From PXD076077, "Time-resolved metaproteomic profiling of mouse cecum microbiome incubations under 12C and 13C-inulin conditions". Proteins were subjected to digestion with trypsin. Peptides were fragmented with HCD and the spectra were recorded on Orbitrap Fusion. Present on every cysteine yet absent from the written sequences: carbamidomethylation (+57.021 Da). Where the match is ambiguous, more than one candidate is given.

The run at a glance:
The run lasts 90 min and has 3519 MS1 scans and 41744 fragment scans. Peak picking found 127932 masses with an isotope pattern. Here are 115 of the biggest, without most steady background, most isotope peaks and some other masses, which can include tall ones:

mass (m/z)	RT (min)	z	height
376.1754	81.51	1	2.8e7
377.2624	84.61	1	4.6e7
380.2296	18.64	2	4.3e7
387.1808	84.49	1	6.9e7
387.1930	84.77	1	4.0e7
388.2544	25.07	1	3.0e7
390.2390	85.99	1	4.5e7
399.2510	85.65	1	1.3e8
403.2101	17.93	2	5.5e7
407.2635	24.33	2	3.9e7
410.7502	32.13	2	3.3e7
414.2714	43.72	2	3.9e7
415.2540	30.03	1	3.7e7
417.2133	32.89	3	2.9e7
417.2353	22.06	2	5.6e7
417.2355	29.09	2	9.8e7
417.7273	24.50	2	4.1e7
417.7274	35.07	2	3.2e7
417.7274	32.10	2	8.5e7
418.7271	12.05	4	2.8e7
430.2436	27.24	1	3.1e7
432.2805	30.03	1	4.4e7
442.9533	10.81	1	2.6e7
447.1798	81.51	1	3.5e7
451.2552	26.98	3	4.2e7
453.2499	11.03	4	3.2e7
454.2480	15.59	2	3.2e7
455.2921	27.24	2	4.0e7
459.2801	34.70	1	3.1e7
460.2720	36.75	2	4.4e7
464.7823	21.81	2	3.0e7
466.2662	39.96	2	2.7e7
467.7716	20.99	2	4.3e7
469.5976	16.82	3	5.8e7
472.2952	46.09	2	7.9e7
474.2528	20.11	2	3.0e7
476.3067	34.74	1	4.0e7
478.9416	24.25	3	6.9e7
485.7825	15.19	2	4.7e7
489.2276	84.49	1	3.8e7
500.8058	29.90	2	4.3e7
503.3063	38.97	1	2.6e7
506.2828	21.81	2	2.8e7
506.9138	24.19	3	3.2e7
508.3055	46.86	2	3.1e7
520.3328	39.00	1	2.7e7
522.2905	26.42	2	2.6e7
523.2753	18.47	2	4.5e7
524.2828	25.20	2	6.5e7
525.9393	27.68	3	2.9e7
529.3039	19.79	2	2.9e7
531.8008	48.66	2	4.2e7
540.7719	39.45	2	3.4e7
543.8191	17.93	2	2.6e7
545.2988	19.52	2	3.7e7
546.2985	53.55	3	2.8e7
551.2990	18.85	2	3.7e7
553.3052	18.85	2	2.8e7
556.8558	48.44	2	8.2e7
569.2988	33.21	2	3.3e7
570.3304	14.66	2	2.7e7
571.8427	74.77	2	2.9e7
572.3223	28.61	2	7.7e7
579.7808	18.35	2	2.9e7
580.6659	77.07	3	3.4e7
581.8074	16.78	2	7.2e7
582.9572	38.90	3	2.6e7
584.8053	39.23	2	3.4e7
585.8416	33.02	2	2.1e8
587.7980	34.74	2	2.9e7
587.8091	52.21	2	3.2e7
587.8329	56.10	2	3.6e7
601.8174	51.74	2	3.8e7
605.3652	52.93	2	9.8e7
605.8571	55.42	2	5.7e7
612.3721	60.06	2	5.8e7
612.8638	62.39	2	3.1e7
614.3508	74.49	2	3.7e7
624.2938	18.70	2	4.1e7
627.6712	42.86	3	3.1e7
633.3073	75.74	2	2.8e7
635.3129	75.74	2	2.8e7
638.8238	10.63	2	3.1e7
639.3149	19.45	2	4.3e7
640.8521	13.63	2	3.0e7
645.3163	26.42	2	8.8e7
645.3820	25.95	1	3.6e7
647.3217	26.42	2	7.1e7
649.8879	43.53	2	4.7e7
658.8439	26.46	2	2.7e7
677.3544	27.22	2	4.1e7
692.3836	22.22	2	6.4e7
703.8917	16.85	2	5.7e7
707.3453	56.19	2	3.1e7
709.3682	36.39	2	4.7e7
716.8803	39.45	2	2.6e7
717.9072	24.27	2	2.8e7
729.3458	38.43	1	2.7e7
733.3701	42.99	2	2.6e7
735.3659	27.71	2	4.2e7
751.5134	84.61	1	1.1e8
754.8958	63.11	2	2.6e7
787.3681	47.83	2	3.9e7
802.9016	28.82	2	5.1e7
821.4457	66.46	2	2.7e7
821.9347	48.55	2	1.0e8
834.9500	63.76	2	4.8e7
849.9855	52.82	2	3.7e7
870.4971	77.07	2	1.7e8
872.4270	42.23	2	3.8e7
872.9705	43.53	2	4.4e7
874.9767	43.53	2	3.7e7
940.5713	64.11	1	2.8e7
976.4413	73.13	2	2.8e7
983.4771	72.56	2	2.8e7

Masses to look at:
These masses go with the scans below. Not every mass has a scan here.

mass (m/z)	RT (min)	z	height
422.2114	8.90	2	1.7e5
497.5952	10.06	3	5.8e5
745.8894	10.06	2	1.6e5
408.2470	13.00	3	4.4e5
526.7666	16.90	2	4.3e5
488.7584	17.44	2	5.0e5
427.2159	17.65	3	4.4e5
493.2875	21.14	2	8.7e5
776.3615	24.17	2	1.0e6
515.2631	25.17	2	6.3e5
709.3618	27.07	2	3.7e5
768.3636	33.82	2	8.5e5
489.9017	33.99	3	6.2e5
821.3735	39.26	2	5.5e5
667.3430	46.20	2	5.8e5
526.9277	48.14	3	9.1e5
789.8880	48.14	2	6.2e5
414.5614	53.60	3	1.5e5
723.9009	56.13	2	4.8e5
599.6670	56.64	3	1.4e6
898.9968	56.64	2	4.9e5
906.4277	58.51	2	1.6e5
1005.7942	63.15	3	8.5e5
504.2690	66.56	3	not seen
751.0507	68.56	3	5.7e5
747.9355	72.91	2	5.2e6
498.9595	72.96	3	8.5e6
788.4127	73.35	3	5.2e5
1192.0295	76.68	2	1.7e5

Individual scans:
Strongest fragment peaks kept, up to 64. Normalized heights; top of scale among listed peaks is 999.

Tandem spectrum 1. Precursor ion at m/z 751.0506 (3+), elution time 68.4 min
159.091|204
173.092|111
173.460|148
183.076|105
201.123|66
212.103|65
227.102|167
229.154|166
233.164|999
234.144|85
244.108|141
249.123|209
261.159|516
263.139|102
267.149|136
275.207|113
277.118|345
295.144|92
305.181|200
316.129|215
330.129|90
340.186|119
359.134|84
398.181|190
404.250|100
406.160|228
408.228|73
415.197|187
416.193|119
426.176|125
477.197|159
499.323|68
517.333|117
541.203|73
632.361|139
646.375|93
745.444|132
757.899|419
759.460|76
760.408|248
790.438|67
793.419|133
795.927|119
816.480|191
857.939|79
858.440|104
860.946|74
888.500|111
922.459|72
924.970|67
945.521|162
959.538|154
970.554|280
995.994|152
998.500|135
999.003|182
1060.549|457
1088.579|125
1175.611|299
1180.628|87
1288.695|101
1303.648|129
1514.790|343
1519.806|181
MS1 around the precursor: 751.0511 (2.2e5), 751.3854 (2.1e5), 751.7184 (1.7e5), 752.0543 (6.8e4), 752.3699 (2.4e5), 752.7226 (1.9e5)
Peaks accounted for: none made
Peptide call: none found

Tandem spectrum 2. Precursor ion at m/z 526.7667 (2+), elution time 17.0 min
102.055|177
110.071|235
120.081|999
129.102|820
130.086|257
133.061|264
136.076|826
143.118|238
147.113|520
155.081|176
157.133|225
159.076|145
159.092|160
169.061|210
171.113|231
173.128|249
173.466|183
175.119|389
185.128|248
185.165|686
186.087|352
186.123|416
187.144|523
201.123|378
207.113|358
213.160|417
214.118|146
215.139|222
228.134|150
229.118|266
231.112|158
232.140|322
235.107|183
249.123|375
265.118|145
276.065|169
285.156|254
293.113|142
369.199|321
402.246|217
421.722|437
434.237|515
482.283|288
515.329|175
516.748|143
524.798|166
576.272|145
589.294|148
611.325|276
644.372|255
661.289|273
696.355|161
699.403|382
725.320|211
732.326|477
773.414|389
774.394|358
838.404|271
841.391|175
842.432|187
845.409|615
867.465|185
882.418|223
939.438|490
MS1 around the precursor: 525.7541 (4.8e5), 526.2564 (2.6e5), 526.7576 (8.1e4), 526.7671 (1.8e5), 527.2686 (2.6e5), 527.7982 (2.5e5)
Peaks accounted for:
mz,ion
147.113,y1 +K
696.355,y6
882.418,y8 +GE
939.438,y9 +G
171.113,b2 +LG
228.134,b3 +G
129.102,y1-H2O
130.086,y1-NH3
143.118,a2
102.055,imm E
136.076,imm Y
Peptide call: LGGETADYVK
Conf.: very high

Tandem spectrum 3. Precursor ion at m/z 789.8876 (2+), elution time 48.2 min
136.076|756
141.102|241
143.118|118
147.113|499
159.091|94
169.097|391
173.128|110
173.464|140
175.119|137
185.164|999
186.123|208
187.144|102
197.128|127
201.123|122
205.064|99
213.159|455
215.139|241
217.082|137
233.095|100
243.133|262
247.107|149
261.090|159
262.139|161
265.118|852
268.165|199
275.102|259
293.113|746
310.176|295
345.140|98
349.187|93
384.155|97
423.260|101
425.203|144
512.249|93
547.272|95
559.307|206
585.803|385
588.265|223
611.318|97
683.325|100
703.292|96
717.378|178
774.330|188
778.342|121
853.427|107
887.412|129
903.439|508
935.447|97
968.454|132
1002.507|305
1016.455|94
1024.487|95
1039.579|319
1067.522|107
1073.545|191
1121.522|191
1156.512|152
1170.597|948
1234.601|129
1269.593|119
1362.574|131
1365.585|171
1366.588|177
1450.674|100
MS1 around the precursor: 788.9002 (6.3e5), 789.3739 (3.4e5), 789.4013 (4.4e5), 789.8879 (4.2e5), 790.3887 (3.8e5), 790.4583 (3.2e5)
Peaks accounted for:
mz,ion
147.113,y1 +K
310.176,y2 +Y
423.260,y3 +L
853.427,y7
968.454,y8 +D
1067.522,y9 +V
1450.674,y12 +GYY
186.123,b2 +KG
349.187,b3 +Y
512.249,b4 +Y
611.318,b5 +V
1156.512,b10
1269.593,b11 +L
169.097,b2-NH3
384.155,internal GYY
136.076,imm Y
Peptide call: KGYYVDSLDDLYK
Conf.: very high
Probable second peptide in the scan: EYIPAVGEGIEEAAK (2+), giving b2 293.113, y5 547.272, y7 717.378, y9 903.439, y10 1002.507, y11 1073.545, y12 1170.597

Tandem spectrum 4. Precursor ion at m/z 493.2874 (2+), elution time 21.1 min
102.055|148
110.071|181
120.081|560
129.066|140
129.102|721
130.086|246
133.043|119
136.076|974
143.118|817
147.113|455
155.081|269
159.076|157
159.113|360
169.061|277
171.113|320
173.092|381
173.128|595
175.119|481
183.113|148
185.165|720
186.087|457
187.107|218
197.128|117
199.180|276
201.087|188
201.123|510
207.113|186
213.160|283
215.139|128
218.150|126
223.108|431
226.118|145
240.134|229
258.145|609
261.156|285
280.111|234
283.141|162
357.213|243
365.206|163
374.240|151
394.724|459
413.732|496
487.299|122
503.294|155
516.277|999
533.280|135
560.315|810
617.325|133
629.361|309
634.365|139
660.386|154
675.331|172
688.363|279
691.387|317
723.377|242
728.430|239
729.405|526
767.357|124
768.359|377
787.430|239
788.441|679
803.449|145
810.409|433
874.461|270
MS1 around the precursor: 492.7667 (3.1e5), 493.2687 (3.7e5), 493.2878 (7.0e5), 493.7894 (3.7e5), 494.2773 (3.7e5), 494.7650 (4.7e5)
Peaks accounted for:
mz,ion
147.113,y1 +K
516.277,y5
629.361,y6 +L
728.430,y7 +V
258.145,b3 +SGI
357.213,b4 +V
129.102,y1-H2O
130.086,y1-NH3
240.134,b3-H2O
Peptide call: SGIVLPGQSK
Conf.: high
Probable second peptide in the scan: LSVADQLNK (2+), giving b2 201.123, y2 261.156, y3 374.240, y5 617.325, y6 688.363, y7 787.430, y8 874.461

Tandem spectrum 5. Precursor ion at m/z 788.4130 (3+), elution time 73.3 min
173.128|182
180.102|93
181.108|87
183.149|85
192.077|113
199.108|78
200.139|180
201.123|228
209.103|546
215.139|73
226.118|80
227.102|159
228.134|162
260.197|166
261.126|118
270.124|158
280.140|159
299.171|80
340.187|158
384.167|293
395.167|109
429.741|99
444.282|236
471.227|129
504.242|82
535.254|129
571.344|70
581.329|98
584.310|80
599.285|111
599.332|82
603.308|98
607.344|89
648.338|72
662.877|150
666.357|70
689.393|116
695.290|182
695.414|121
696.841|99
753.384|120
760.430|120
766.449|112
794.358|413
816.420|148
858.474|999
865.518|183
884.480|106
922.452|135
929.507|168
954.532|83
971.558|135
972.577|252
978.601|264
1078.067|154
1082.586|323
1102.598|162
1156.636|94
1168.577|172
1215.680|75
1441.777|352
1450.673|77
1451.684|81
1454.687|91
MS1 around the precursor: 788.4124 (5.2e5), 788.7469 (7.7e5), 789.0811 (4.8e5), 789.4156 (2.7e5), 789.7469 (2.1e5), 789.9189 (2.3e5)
Peaks accounted for: none made
Peptide call: no reliable match

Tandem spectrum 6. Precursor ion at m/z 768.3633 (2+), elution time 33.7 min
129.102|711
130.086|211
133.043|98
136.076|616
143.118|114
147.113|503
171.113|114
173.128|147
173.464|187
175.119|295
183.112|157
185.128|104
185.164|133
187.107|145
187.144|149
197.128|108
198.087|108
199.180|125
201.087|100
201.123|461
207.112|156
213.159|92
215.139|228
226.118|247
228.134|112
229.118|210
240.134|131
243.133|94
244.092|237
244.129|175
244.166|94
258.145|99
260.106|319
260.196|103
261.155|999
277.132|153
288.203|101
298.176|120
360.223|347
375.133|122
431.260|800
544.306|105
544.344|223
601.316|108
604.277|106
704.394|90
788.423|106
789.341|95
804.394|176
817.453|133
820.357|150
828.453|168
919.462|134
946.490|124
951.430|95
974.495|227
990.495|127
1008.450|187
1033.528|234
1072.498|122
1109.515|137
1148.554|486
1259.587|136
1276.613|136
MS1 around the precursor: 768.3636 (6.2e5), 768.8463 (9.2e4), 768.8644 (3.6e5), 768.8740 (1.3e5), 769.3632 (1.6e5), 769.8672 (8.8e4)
Peaks accounted for:
mz,ion
147.113,y1 +K
261.155,y2 +N
360.223,y3 +V
431.260,y4 +A
544.344,y5 +I
817.453,y7 +CI
1033.528,y9 +SE
1148.554,y10 +D
1276.613,y11 +Q
260.106,b3 +AGM
129.102,y1-H2O
130.086,y1-NH3
244.129,y2-NH3
1259.587,y11-NH3
375.133,internal MQD
133.043,imm C(cam)
Peptide call: AGMQDSECIIAVNK
Conf.: very high

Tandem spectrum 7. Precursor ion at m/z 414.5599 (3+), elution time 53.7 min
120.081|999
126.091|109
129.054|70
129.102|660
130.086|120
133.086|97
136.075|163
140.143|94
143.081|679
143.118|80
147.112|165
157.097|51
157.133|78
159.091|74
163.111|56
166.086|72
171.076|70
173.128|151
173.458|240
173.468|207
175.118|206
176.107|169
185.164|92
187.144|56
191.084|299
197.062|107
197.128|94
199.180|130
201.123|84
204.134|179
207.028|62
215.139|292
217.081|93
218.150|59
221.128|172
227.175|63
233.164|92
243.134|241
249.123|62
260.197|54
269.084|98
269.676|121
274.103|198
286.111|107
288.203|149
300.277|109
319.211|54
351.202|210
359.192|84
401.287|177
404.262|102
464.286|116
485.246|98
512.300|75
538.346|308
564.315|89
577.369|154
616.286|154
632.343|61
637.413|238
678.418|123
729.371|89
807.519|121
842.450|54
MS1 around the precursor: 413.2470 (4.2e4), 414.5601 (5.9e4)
Peaks accounted for:
mz,ion
175.118,y1 +R
288.203,y2 +L
401.287,y3 +L
538.346,y4 +H
269.676,y4++
637.413,y5 +V
319.211,y5++
807.519,y7 +GL
404.262,y7++
512.300,y9++ +TD
191.084,a2
Peptide call: SMTDGLVHLLR
Conf.: very high

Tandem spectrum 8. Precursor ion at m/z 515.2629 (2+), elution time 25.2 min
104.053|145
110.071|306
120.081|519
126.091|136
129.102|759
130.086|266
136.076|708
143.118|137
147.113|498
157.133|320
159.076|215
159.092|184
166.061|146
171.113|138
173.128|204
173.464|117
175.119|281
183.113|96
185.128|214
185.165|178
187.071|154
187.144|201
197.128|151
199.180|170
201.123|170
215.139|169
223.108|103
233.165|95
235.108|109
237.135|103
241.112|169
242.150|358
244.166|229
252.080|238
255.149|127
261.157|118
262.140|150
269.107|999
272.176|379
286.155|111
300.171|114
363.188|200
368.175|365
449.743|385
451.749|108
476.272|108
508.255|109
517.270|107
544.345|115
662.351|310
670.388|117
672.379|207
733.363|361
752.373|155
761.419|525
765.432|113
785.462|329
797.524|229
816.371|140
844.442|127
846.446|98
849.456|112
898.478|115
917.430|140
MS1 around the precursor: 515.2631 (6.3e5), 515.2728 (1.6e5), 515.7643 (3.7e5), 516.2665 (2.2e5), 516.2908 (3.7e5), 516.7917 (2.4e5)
Peaks accounted for:
mz,ion
147.113,y1 +K
262.140,y2 +D
363.188,y3 +T
476.272,y4 +L
662.351,y5 +W
761.419,y6 +V
898.478,y7 +H
449.743,y7++
269.107,b2 +MH
368.175,b3 +V
129.102,y1-H2O
130.086,y1-NH3
241.112,a2
104.053,imm M
110.071,imm H
159.092,imm W
Peptide call: MHVWLTDK
Conf.: very high

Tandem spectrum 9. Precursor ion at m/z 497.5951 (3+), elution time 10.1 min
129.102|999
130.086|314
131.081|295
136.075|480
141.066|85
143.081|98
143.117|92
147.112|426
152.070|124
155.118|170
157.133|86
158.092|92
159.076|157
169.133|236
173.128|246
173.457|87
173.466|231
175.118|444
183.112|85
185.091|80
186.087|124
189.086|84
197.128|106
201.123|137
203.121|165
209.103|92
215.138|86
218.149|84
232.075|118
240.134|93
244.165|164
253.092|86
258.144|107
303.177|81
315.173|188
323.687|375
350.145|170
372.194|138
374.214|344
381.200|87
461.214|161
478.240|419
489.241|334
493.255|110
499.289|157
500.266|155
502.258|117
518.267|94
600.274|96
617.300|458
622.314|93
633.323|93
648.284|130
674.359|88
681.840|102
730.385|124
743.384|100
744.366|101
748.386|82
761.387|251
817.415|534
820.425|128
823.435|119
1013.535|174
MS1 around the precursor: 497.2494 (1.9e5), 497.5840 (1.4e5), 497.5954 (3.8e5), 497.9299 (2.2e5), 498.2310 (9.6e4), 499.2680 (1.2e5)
Peaks accounted for:
mz,ion
175.118,y1 +R
303.177,y2 +Q
374.214,y3 +A
489.241,y4 +D
617.300,y5 +Q
730.385,y6 +I
817.415,y7 +S
1013.535,y9 +PV
681.840,y12++ +PDH
478.240,b4
674.359,b6 +PV
761.387,b7 +S
381.200,b7++
158.092,y1-NH3
600.274,y5-NH3
461.214,b4-NH3
743.384,b7-H2O
744.366,b7-NH3
372.194,b7-H2O++
493.255,b9-NH3++
350.145,internal PDH
Peptide call: KPDHPVSIQDAQR
Conf.: very high

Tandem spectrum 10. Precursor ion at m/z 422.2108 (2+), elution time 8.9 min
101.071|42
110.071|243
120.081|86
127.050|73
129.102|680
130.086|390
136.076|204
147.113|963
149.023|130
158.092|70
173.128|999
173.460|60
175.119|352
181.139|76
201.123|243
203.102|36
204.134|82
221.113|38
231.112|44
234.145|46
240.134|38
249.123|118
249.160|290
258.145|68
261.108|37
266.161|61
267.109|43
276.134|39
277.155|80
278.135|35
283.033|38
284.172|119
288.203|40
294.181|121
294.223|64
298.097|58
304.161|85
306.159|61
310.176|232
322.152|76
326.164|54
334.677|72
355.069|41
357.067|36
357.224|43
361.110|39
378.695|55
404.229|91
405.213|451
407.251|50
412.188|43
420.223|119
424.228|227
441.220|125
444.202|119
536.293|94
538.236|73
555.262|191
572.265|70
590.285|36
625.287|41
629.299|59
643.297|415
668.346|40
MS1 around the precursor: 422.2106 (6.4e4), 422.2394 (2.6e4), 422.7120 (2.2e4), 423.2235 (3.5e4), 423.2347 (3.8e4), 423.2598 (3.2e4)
Peaks accounted for:
mz,ion
147.113,y1 +K
284.172,y2 +H
444.202,y3 +C
572.265,y4 +Q
643.297,y5 +A
322.152,y5++
378.695,y6++ +L
201.123,b2 +SL
129.102,y1-H2O
130.086,y1-NH3
266.161,y2-H2O
173.128,a2
298.097,internal CH
101.071,imm Q
110.071,imm H
Peptide call: SLAQCHK
Conf.: high

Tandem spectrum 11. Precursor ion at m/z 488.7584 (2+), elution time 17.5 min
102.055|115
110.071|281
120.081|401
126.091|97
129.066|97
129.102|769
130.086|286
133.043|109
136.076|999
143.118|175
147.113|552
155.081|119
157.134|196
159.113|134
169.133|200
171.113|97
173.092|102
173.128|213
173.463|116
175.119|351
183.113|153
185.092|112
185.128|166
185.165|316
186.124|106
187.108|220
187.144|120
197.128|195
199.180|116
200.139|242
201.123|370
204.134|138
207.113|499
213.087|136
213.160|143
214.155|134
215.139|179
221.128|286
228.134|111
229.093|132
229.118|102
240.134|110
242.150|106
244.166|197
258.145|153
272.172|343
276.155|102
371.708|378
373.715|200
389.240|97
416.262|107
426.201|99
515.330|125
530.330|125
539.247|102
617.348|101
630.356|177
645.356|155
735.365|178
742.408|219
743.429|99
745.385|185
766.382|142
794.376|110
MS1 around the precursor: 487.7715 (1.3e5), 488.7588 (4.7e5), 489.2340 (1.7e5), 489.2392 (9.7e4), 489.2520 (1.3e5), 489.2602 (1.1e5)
Peaks accounted for:
mz,ion
147.113,y1 +K
530.330,y5
645.356,y6 +D
742.408,y7 +P
371.708,y7++
129.102,y1-H2O
130.086,y1-NH3
200.139,y2-H2O
201.123,y2-NH3
207.113,a2
136.076,imm Y
Peptide call: AYPDVVNAK
Conf.: very high

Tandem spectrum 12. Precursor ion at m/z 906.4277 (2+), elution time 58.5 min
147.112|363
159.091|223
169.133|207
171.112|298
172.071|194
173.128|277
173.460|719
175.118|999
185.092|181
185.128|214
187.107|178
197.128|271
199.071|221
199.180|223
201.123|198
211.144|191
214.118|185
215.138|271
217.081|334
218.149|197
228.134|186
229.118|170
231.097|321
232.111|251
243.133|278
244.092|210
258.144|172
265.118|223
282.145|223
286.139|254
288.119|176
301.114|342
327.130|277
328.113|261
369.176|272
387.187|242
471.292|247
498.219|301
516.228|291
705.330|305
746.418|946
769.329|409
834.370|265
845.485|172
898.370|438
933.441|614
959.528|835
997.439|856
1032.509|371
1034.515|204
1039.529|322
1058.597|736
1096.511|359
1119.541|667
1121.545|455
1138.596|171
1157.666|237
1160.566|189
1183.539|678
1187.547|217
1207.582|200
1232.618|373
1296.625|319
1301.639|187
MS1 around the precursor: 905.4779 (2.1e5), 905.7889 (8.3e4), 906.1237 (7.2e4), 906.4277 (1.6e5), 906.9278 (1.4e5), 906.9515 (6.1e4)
Peaks accounted for:
mz,ion
175.118,y1 +R
769.329,y6
898.370,y7 +E
997.439,y8 +V
1096.511,y9 +V
1183.539,y10 +S
1296.625,y11 +L
171.112,b2 +GI
286.139,b3 +D
387.187,b4 +T
516.228,b5 +E
705.330,y6-CH4SO
834.370,y7-CH4SO
933.441,y8-CH4SO
1032.509,y9-CH4SO
1119.541,y10-CH4SO
1232.618,y11-CH4SO
369.176,b4-H2O
498.219,b5-H2O
258.144,a3
Peptide call: GIDTELSVVEGM[Oxidation]QFDR
Conf.: very high

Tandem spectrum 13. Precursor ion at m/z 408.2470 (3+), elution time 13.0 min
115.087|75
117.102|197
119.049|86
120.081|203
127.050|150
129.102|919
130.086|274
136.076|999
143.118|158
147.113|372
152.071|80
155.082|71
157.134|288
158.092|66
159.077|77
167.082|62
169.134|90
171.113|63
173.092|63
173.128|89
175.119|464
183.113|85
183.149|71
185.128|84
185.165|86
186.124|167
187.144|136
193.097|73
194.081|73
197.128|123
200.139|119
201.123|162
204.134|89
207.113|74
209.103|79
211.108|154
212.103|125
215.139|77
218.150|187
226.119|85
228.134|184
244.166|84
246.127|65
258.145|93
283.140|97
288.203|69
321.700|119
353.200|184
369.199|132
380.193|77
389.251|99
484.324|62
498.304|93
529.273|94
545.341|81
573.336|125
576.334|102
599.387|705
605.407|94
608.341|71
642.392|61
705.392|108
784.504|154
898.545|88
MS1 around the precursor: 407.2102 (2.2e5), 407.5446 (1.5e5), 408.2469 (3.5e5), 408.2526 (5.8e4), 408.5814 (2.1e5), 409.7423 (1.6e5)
Peaks accounted for:
mz,ion
175.119,y1 +R
288.203,y2 +I
389.251,y3 +T
599.387,y5 +PL
784.504,y7 +GK
898.545,y8 +N
498.304,y9++ +P
228.134,b2 +VQ
158.092,y1-NH3
186.124,y3-H2O++
484.324,y4-H2O
211.108,b2-NH3
200.139,a2
Peptide call: VQPNGKPLTIR
Conf.: very high

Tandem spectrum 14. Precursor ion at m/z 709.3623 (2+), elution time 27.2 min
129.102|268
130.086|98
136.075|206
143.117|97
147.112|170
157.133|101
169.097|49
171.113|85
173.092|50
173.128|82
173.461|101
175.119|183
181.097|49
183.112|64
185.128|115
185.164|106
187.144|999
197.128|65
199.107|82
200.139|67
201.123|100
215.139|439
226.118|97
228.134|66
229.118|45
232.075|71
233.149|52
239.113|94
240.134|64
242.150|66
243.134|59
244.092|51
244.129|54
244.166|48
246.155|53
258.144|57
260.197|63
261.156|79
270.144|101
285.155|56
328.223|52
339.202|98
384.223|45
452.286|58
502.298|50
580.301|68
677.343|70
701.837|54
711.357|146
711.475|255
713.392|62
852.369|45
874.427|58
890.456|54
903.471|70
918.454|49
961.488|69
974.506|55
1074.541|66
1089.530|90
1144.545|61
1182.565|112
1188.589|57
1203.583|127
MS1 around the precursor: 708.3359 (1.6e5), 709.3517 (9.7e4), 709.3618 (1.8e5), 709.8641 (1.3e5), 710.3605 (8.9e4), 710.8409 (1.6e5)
Peaks accounted for:
mz,ion
147.112,y1 +K
261.156,y2 +N
502.298,y4 +QL
874.427,y7 +DQE
1074.541,y9 +SL
1203.583,y10 +E
215.139,b2 +TI
129.102,y1-H2O
130.086,y1-NH3
244.129,y2-NH3
197.128,b2-H2O
187.144,a2
Peptide call: TIESLDQEQLNK
Conf.: very high

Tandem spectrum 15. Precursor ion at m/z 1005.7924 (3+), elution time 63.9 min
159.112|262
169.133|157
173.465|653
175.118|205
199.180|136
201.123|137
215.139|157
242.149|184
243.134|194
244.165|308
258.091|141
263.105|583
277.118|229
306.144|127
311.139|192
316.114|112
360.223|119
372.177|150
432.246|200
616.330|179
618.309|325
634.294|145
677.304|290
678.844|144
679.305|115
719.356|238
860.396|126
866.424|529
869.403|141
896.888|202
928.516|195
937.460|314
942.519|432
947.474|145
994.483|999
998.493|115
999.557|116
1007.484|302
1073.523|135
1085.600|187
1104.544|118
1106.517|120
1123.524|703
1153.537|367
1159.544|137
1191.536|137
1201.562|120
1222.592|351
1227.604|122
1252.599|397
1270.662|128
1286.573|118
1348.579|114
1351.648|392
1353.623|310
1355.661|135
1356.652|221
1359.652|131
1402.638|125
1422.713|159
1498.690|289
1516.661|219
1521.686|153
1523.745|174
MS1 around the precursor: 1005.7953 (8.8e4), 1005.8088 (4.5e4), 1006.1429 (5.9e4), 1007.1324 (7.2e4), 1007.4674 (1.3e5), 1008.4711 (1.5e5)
Peaks accounted for:
mz,ion
244.165,y2 +PK
432.246,y4 +TS
618.309,y6 +GE
719.356,y7 +T
866.424,y8 +F
937.460,y9 +A
994.483,y10 +G
1123.524,y11 +E
1222.592,y12 +V
1498.690,y14 +FE
677.304,b14++
1516.661,b15 +Y
896.888,b17++ +FE
306.144,internal FTG
Peptide call: TAEGSNLHTGAENAYFEVEGAFTGETSPK as its M+1 isotope
Conf.: high

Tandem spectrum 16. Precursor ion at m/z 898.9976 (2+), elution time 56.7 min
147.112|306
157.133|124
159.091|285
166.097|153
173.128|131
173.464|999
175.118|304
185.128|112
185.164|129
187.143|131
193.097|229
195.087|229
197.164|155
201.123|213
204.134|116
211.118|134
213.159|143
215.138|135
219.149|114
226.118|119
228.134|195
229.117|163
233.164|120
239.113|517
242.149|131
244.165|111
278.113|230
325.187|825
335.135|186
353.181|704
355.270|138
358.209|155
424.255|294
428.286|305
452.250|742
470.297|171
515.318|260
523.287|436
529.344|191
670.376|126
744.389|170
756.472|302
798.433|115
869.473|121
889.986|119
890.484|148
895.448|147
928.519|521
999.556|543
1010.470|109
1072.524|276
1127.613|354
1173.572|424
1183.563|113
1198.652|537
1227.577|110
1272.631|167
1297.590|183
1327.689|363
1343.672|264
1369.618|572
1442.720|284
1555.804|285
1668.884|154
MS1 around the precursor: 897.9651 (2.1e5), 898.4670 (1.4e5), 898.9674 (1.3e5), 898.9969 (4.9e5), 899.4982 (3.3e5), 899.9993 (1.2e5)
Peaks accounted for:
mz,ion
175.118,y1 +R
529.344,y5
756.472,y7 +NI
928.519,y9 +GD
999.556,y10 +A
1127.613,y11 +Q
1198.652,y12 +A
1327.689,y13 +E
1442.720,y14 +D
1555.804,y15 +L
1668.884,y16 +L
355.270,b3 +KLL
470.297,b4 +D
670.376,b6 +EA
798.433,b7 +Q
869.473,b8 +A
889.986,precursor-H2O++
890.484,precursor-NH3++
242.149,internal IGA
Peptide call: KLLDEAQAGDNIGALLR
Conf.: very high

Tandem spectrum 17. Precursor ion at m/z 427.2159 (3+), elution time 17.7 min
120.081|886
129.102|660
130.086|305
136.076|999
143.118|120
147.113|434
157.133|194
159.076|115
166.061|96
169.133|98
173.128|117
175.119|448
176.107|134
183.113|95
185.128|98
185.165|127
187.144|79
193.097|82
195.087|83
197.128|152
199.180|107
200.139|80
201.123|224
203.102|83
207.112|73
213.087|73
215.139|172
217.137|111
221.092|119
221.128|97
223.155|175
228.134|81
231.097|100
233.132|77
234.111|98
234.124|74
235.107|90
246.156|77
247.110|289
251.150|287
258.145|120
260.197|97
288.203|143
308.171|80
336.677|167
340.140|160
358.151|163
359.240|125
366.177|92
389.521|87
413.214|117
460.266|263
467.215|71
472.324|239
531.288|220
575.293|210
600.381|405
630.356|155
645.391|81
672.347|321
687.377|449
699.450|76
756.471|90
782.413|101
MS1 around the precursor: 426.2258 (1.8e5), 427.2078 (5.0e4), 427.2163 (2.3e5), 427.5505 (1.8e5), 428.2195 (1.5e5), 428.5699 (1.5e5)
Peaks accounted for:
mz,ion
175.119,y1 +R
460.266,y3 +WV
575.293,y4 +D
672.347,y5 +P
336.677,y5++
389.521,y9+++
251.150,b2 +LH
308.171,b3 +G
223.155,a2
358.151,internal HGY
136.076,imm Y
Peptide call: LHGYHPDWVR
Conf.: very high

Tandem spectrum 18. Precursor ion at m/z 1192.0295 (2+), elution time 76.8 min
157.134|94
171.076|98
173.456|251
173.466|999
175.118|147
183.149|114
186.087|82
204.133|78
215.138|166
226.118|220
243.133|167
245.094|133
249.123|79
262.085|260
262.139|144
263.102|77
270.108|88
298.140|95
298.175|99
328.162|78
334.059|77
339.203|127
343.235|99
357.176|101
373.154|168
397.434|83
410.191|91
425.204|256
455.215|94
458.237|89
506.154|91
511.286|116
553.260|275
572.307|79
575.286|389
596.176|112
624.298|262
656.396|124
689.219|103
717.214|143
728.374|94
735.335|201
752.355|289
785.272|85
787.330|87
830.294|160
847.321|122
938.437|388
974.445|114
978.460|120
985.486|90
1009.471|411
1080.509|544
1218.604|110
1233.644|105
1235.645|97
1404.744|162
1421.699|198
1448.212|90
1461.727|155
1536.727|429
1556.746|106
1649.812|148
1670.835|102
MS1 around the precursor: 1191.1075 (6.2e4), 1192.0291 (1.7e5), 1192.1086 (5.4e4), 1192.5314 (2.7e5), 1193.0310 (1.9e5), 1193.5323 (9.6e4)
Peaks accounted for:
mz,ion
262.139,y2 +DK
425.204,y3 +Y
553.260,y4 +Q
624.298,y5 +A
752.355,y6 +Q
938.437,y7 +W
1009.471,y8 +A
1080.509,y9 +A
1421.699,y12 +DIL
1536.727,y13 +D
1649.812,y14 +I
262.085,b2 +TC
506.154,b4 +ED
847.321,b7 +NNI
735.335,y6-NH3
717.214,b6-NH3
830.294,b7-NH3
328.162,internal QAQ
Peptide call: TCEDNNIDDILAAWQAQYDK
Conf.: very high

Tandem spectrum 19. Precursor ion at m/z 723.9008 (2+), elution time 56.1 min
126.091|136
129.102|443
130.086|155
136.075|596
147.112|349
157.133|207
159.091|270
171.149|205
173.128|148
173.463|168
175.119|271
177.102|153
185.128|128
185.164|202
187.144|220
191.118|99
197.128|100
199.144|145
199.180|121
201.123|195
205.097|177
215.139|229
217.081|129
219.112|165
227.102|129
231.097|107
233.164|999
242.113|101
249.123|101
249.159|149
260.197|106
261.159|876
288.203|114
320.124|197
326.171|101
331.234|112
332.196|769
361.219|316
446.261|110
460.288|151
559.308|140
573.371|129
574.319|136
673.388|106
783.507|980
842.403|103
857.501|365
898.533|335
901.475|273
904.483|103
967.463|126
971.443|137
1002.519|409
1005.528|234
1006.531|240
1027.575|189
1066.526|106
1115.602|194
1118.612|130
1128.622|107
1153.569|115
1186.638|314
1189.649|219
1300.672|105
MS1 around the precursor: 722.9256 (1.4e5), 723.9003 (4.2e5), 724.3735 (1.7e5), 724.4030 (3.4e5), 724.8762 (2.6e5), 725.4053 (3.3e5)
Peaks accounted for:
mz,ion
147.112,y1 +K
260.197,y2 +L
331.234,y3 +A
446.261,y4 +D
574.319,y5 +Q
673.388,y6 +V
901.475,y8 +NN
1002.519,y9 +T
1115.602,y10 +L
1186.638,y11 +A
261.159,b2 +IF
332.196,b3 +A
129.102,y1-H2O
130.086,y1-NH3
233.164,a2
Peptide call: IFALTNNVQDALK
Conf.: very high

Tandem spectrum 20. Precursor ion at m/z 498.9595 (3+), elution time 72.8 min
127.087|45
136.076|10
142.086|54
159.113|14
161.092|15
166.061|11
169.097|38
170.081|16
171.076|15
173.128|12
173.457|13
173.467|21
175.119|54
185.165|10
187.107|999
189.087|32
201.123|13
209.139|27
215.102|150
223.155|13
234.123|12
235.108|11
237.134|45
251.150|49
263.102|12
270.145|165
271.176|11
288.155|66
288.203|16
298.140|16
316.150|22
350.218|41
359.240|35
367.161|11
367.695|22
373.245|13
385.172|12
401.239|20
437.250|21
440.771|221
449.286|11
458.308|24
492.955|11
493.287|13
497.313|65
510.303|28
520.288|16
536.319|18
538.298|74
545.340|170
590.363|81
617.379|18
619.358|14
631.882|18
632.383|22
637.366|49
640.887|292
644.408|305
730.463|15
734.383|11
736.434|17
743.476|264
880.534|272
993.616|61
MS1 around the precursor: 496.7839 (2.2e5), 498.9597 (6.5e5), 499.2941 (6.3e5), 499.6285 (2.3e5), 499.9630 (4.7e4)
Peaks accounted for:
mz,ion
175.119,y1 +R
288.203,y2 +I
359.240,y3 +A
458.308,y4 +V
545.340,y5 +S
644.408,y6 +V
743.476,y7 +V
880.534,y8 +H
440.771,y8++
993.616,y9 +I
497.313,y9++
590.363,y11++ +SV
640.887,y12++ +T
215.102,b2 +DV
316.150,b3 +T
271.176,y2-NH3
631.882,y12-H2O++
298.140,b3-H2O
385.172,b4-H2O
734.383,b7-H2O
367.695,b7-H2O++
187.107,a2
288.155,a3
492.955,precursor-H2O+++
493.287,precursor-NH3+++
161.092,internal TS-CO
171.076,internal TS-H2O
173.128,internal VT-CO
189.087,internal TS
201.123,internal VT
209.139,internal HV-CO
223.155,internal IH-CO
237.134,internal HV
251.150,internal IH
350.218,internal VIH
401.239,internal TSVI
437.250,internal SVIH
449.286,internal VIHV
632.383,y12-H2O++ isotope
Peptide call: DVTSVIHVVSVAIR
Conf.: very high

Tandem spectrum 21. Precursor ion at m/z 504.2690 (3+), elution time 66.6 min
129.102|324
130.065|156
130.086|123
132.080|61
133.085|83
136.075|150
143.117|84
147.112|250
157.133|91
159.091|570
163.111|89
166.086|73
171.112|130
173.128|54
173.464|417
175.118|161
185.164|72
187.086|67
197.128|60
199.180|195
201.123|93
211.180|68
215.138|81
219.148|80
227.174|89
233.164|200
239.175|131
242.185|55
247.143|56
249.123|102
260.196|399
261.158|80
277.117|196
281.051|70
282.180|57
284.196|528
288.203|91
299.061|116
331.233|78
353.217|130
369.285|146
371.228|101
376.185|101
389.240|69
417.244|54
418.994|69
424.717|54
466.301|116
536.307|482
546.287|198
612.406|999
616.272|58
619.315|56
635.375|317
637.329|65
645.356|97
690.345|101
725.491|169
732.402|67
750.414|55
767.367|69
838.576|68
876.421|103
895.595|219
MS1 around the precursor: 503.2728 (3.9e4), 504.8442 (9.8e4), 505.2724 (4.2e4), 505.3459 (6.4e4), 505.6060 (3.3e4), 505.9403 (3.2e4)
Peaks accounted for:
mz,ion
147.112,y1 +K
260.196,y2 +L
389.240,y3 +E
536.307,y4 +F
635.375,y5 +V
261.158,b2 +LF
690.345,b6
876.421,b7 +W
129.102,y1-H2O
130.086,y1-NH3
242.185,y2-H2O
371.228,y3-H2O
233.164,a2
376.185,internal VFE
159.091,imm W
Peptide call: LFKDDAWVFELK
Conf.: very high

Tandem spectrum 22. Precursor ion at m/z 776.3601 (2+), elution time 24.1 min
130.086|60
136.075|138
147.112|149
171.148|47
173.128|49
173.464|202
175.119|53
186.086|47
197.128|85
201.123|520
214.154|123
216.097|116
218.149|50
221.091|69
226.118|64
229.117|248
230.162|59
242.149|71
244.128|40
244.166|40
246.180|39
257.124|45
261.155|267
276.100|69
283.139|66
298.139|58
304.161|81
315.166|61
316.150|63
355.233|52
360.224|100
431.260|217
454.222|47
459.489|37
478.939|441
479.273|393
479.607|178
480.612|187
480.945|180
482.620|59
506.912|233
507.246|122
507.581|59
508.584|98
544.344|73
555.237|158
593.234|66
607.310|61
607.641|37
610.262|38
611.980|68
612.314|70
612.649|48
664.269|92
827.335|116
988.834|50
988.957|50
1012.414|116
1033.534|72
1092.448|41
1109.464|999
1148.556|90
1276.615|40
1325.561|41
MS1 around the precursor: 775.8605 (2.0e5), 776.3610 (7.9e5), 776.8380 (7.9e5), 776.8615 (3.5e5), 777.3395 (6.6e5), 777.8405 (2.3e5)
Compared with scan 6, this peptide measures about 15.99 Da heavier. Recurring here: that scan's y1, y2, y3, y4, y5, y9, y10 and y11. Shifted by that mass: that scan's b3 to 276.100.
Peaks accounted for:
mz,ion
147.112,y1 +K
261.155,y2 +N
360.224,y3 +V
431.260,y4 +A
544.344,y5 +I
1033.534,y9
1148.556,y10 +D
1276.615,y11 +Q
276.100,b3 +AGM[Oxidation]
130.086,y1-NH3
244.128,y2-NH3
Peptide call: AGM[Oxidation]QDSECIIAVNK
Conf.: very high
Probable second peptide in the scan: DLSQPGQYACEER (2+), giving y1 175.119, b2 229.117, y2 304.161, b3 316.150, y4 593.234, y5 664.269, y6 827.335, y8 1012.414, y9 1109.464

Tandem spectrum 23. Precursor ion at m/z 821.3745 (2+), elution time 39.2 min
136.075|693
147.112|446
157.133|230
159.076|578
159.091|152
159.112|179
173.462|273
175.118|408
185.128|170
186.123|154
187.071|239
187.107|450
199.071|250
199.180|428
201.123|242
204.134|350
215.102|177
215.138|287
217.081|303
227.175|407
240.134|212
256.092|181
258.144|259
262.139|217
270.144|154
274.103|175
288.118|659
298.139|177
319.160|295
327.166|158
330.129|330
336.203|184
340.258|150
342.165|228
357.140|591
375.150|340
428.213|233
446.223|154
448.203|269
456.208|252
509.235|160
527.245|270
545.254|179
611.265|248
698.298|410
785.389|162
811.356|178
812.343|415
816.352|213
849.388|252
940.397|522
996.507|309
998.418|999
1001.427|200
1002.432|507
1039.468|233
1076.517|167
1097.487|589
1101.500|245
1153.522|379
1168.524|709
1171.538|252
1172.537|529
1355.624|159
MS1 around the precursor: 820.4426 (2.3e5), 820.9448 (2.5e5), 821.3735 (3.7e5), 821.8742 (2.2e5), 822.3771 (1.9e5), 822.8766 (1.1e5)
Peaks accounted for:
mz,ion
147.112,y1 +K
204.134,y2 +G
319.160,y3 +D
448.203,y4 +E
611.265,y5 +Y
698.298,y6 +S
812.343,y7 +N
998.418,y8 +W
1097.487,y9 +V
1168.524,y10 +A
159.076,b2 +TG
288.118,b3 +E
375.150,b4 +S
545.254,b6 +VA
186.123,y2-H2O
187.107,y2-NH3
357.140,b4-H2O
456.208,b5-H2O
527.245,b6-H2O
187.071,internal GE
199.071,internal ES-H2O
217.081,internal ES
240.134,internal SVA-H2O
256.092,internal GES-H2O
258.144,internal SVA
274.103,internal GES
136.075,imm Y
159.091,imm W
Peptide call: TGESVAVWNSYEDGK
Conf.: very high

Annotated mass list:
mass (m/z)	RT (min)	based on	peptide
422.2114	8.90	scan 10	SLAQCHK
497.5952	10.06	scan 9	KPDHPVSIQDAQR
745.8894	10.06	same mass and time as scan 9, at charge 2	KPDHPVSIQDAQR
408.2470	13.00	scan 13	VQPNGKPLTIR
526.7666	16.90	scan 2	LGGETADYVK
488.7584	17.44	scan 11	AYPDVVNAK
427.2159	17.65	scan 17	LHGYHPDWVR
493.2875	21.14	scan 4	SGIVLPGQSK
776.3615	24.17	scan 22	AGM[Oxidation]QDSECIIAVNK
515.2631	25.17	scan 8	MHVWLTDK
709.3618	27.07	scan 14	TIESLDQEQLNK
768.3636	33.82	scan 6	AGMQDSECIIAVNK
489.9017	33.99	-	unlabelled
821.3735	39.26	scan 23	TGESVAVWNSYEDGK
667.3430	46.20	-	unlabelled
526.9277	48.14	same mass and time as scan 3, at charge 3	KGYYVDSLDDLYK
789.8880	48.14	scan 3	KGYYVDSLDDLYK
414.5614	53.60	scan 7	SMTDGLVHLLR
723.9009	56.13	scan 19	IFALTNNVQDALK
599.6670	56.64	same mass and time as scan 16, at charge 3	KLLDEAQAGDNIGALLR
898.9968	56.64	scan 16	KLLDEAQAGDNIGALLR
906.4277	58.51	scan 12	GIDTELSVVEGM[Oxidation]QFDR
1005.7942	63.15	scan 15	TAEGSNLHTGAENAYFEVEGAFTGETSPK as its M+1 isotope
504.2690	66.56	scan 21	LFKDDAWVFELK
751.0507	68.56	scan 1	unlabelled
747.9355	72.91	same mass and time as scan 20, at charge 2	DVTSVIHVVSVAIR
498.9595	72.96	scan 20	DVTSVIHVVSVAIR
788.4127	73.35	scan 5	unlabelled
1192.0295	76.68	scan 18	TCEDNNIDDILAAWQAQYDK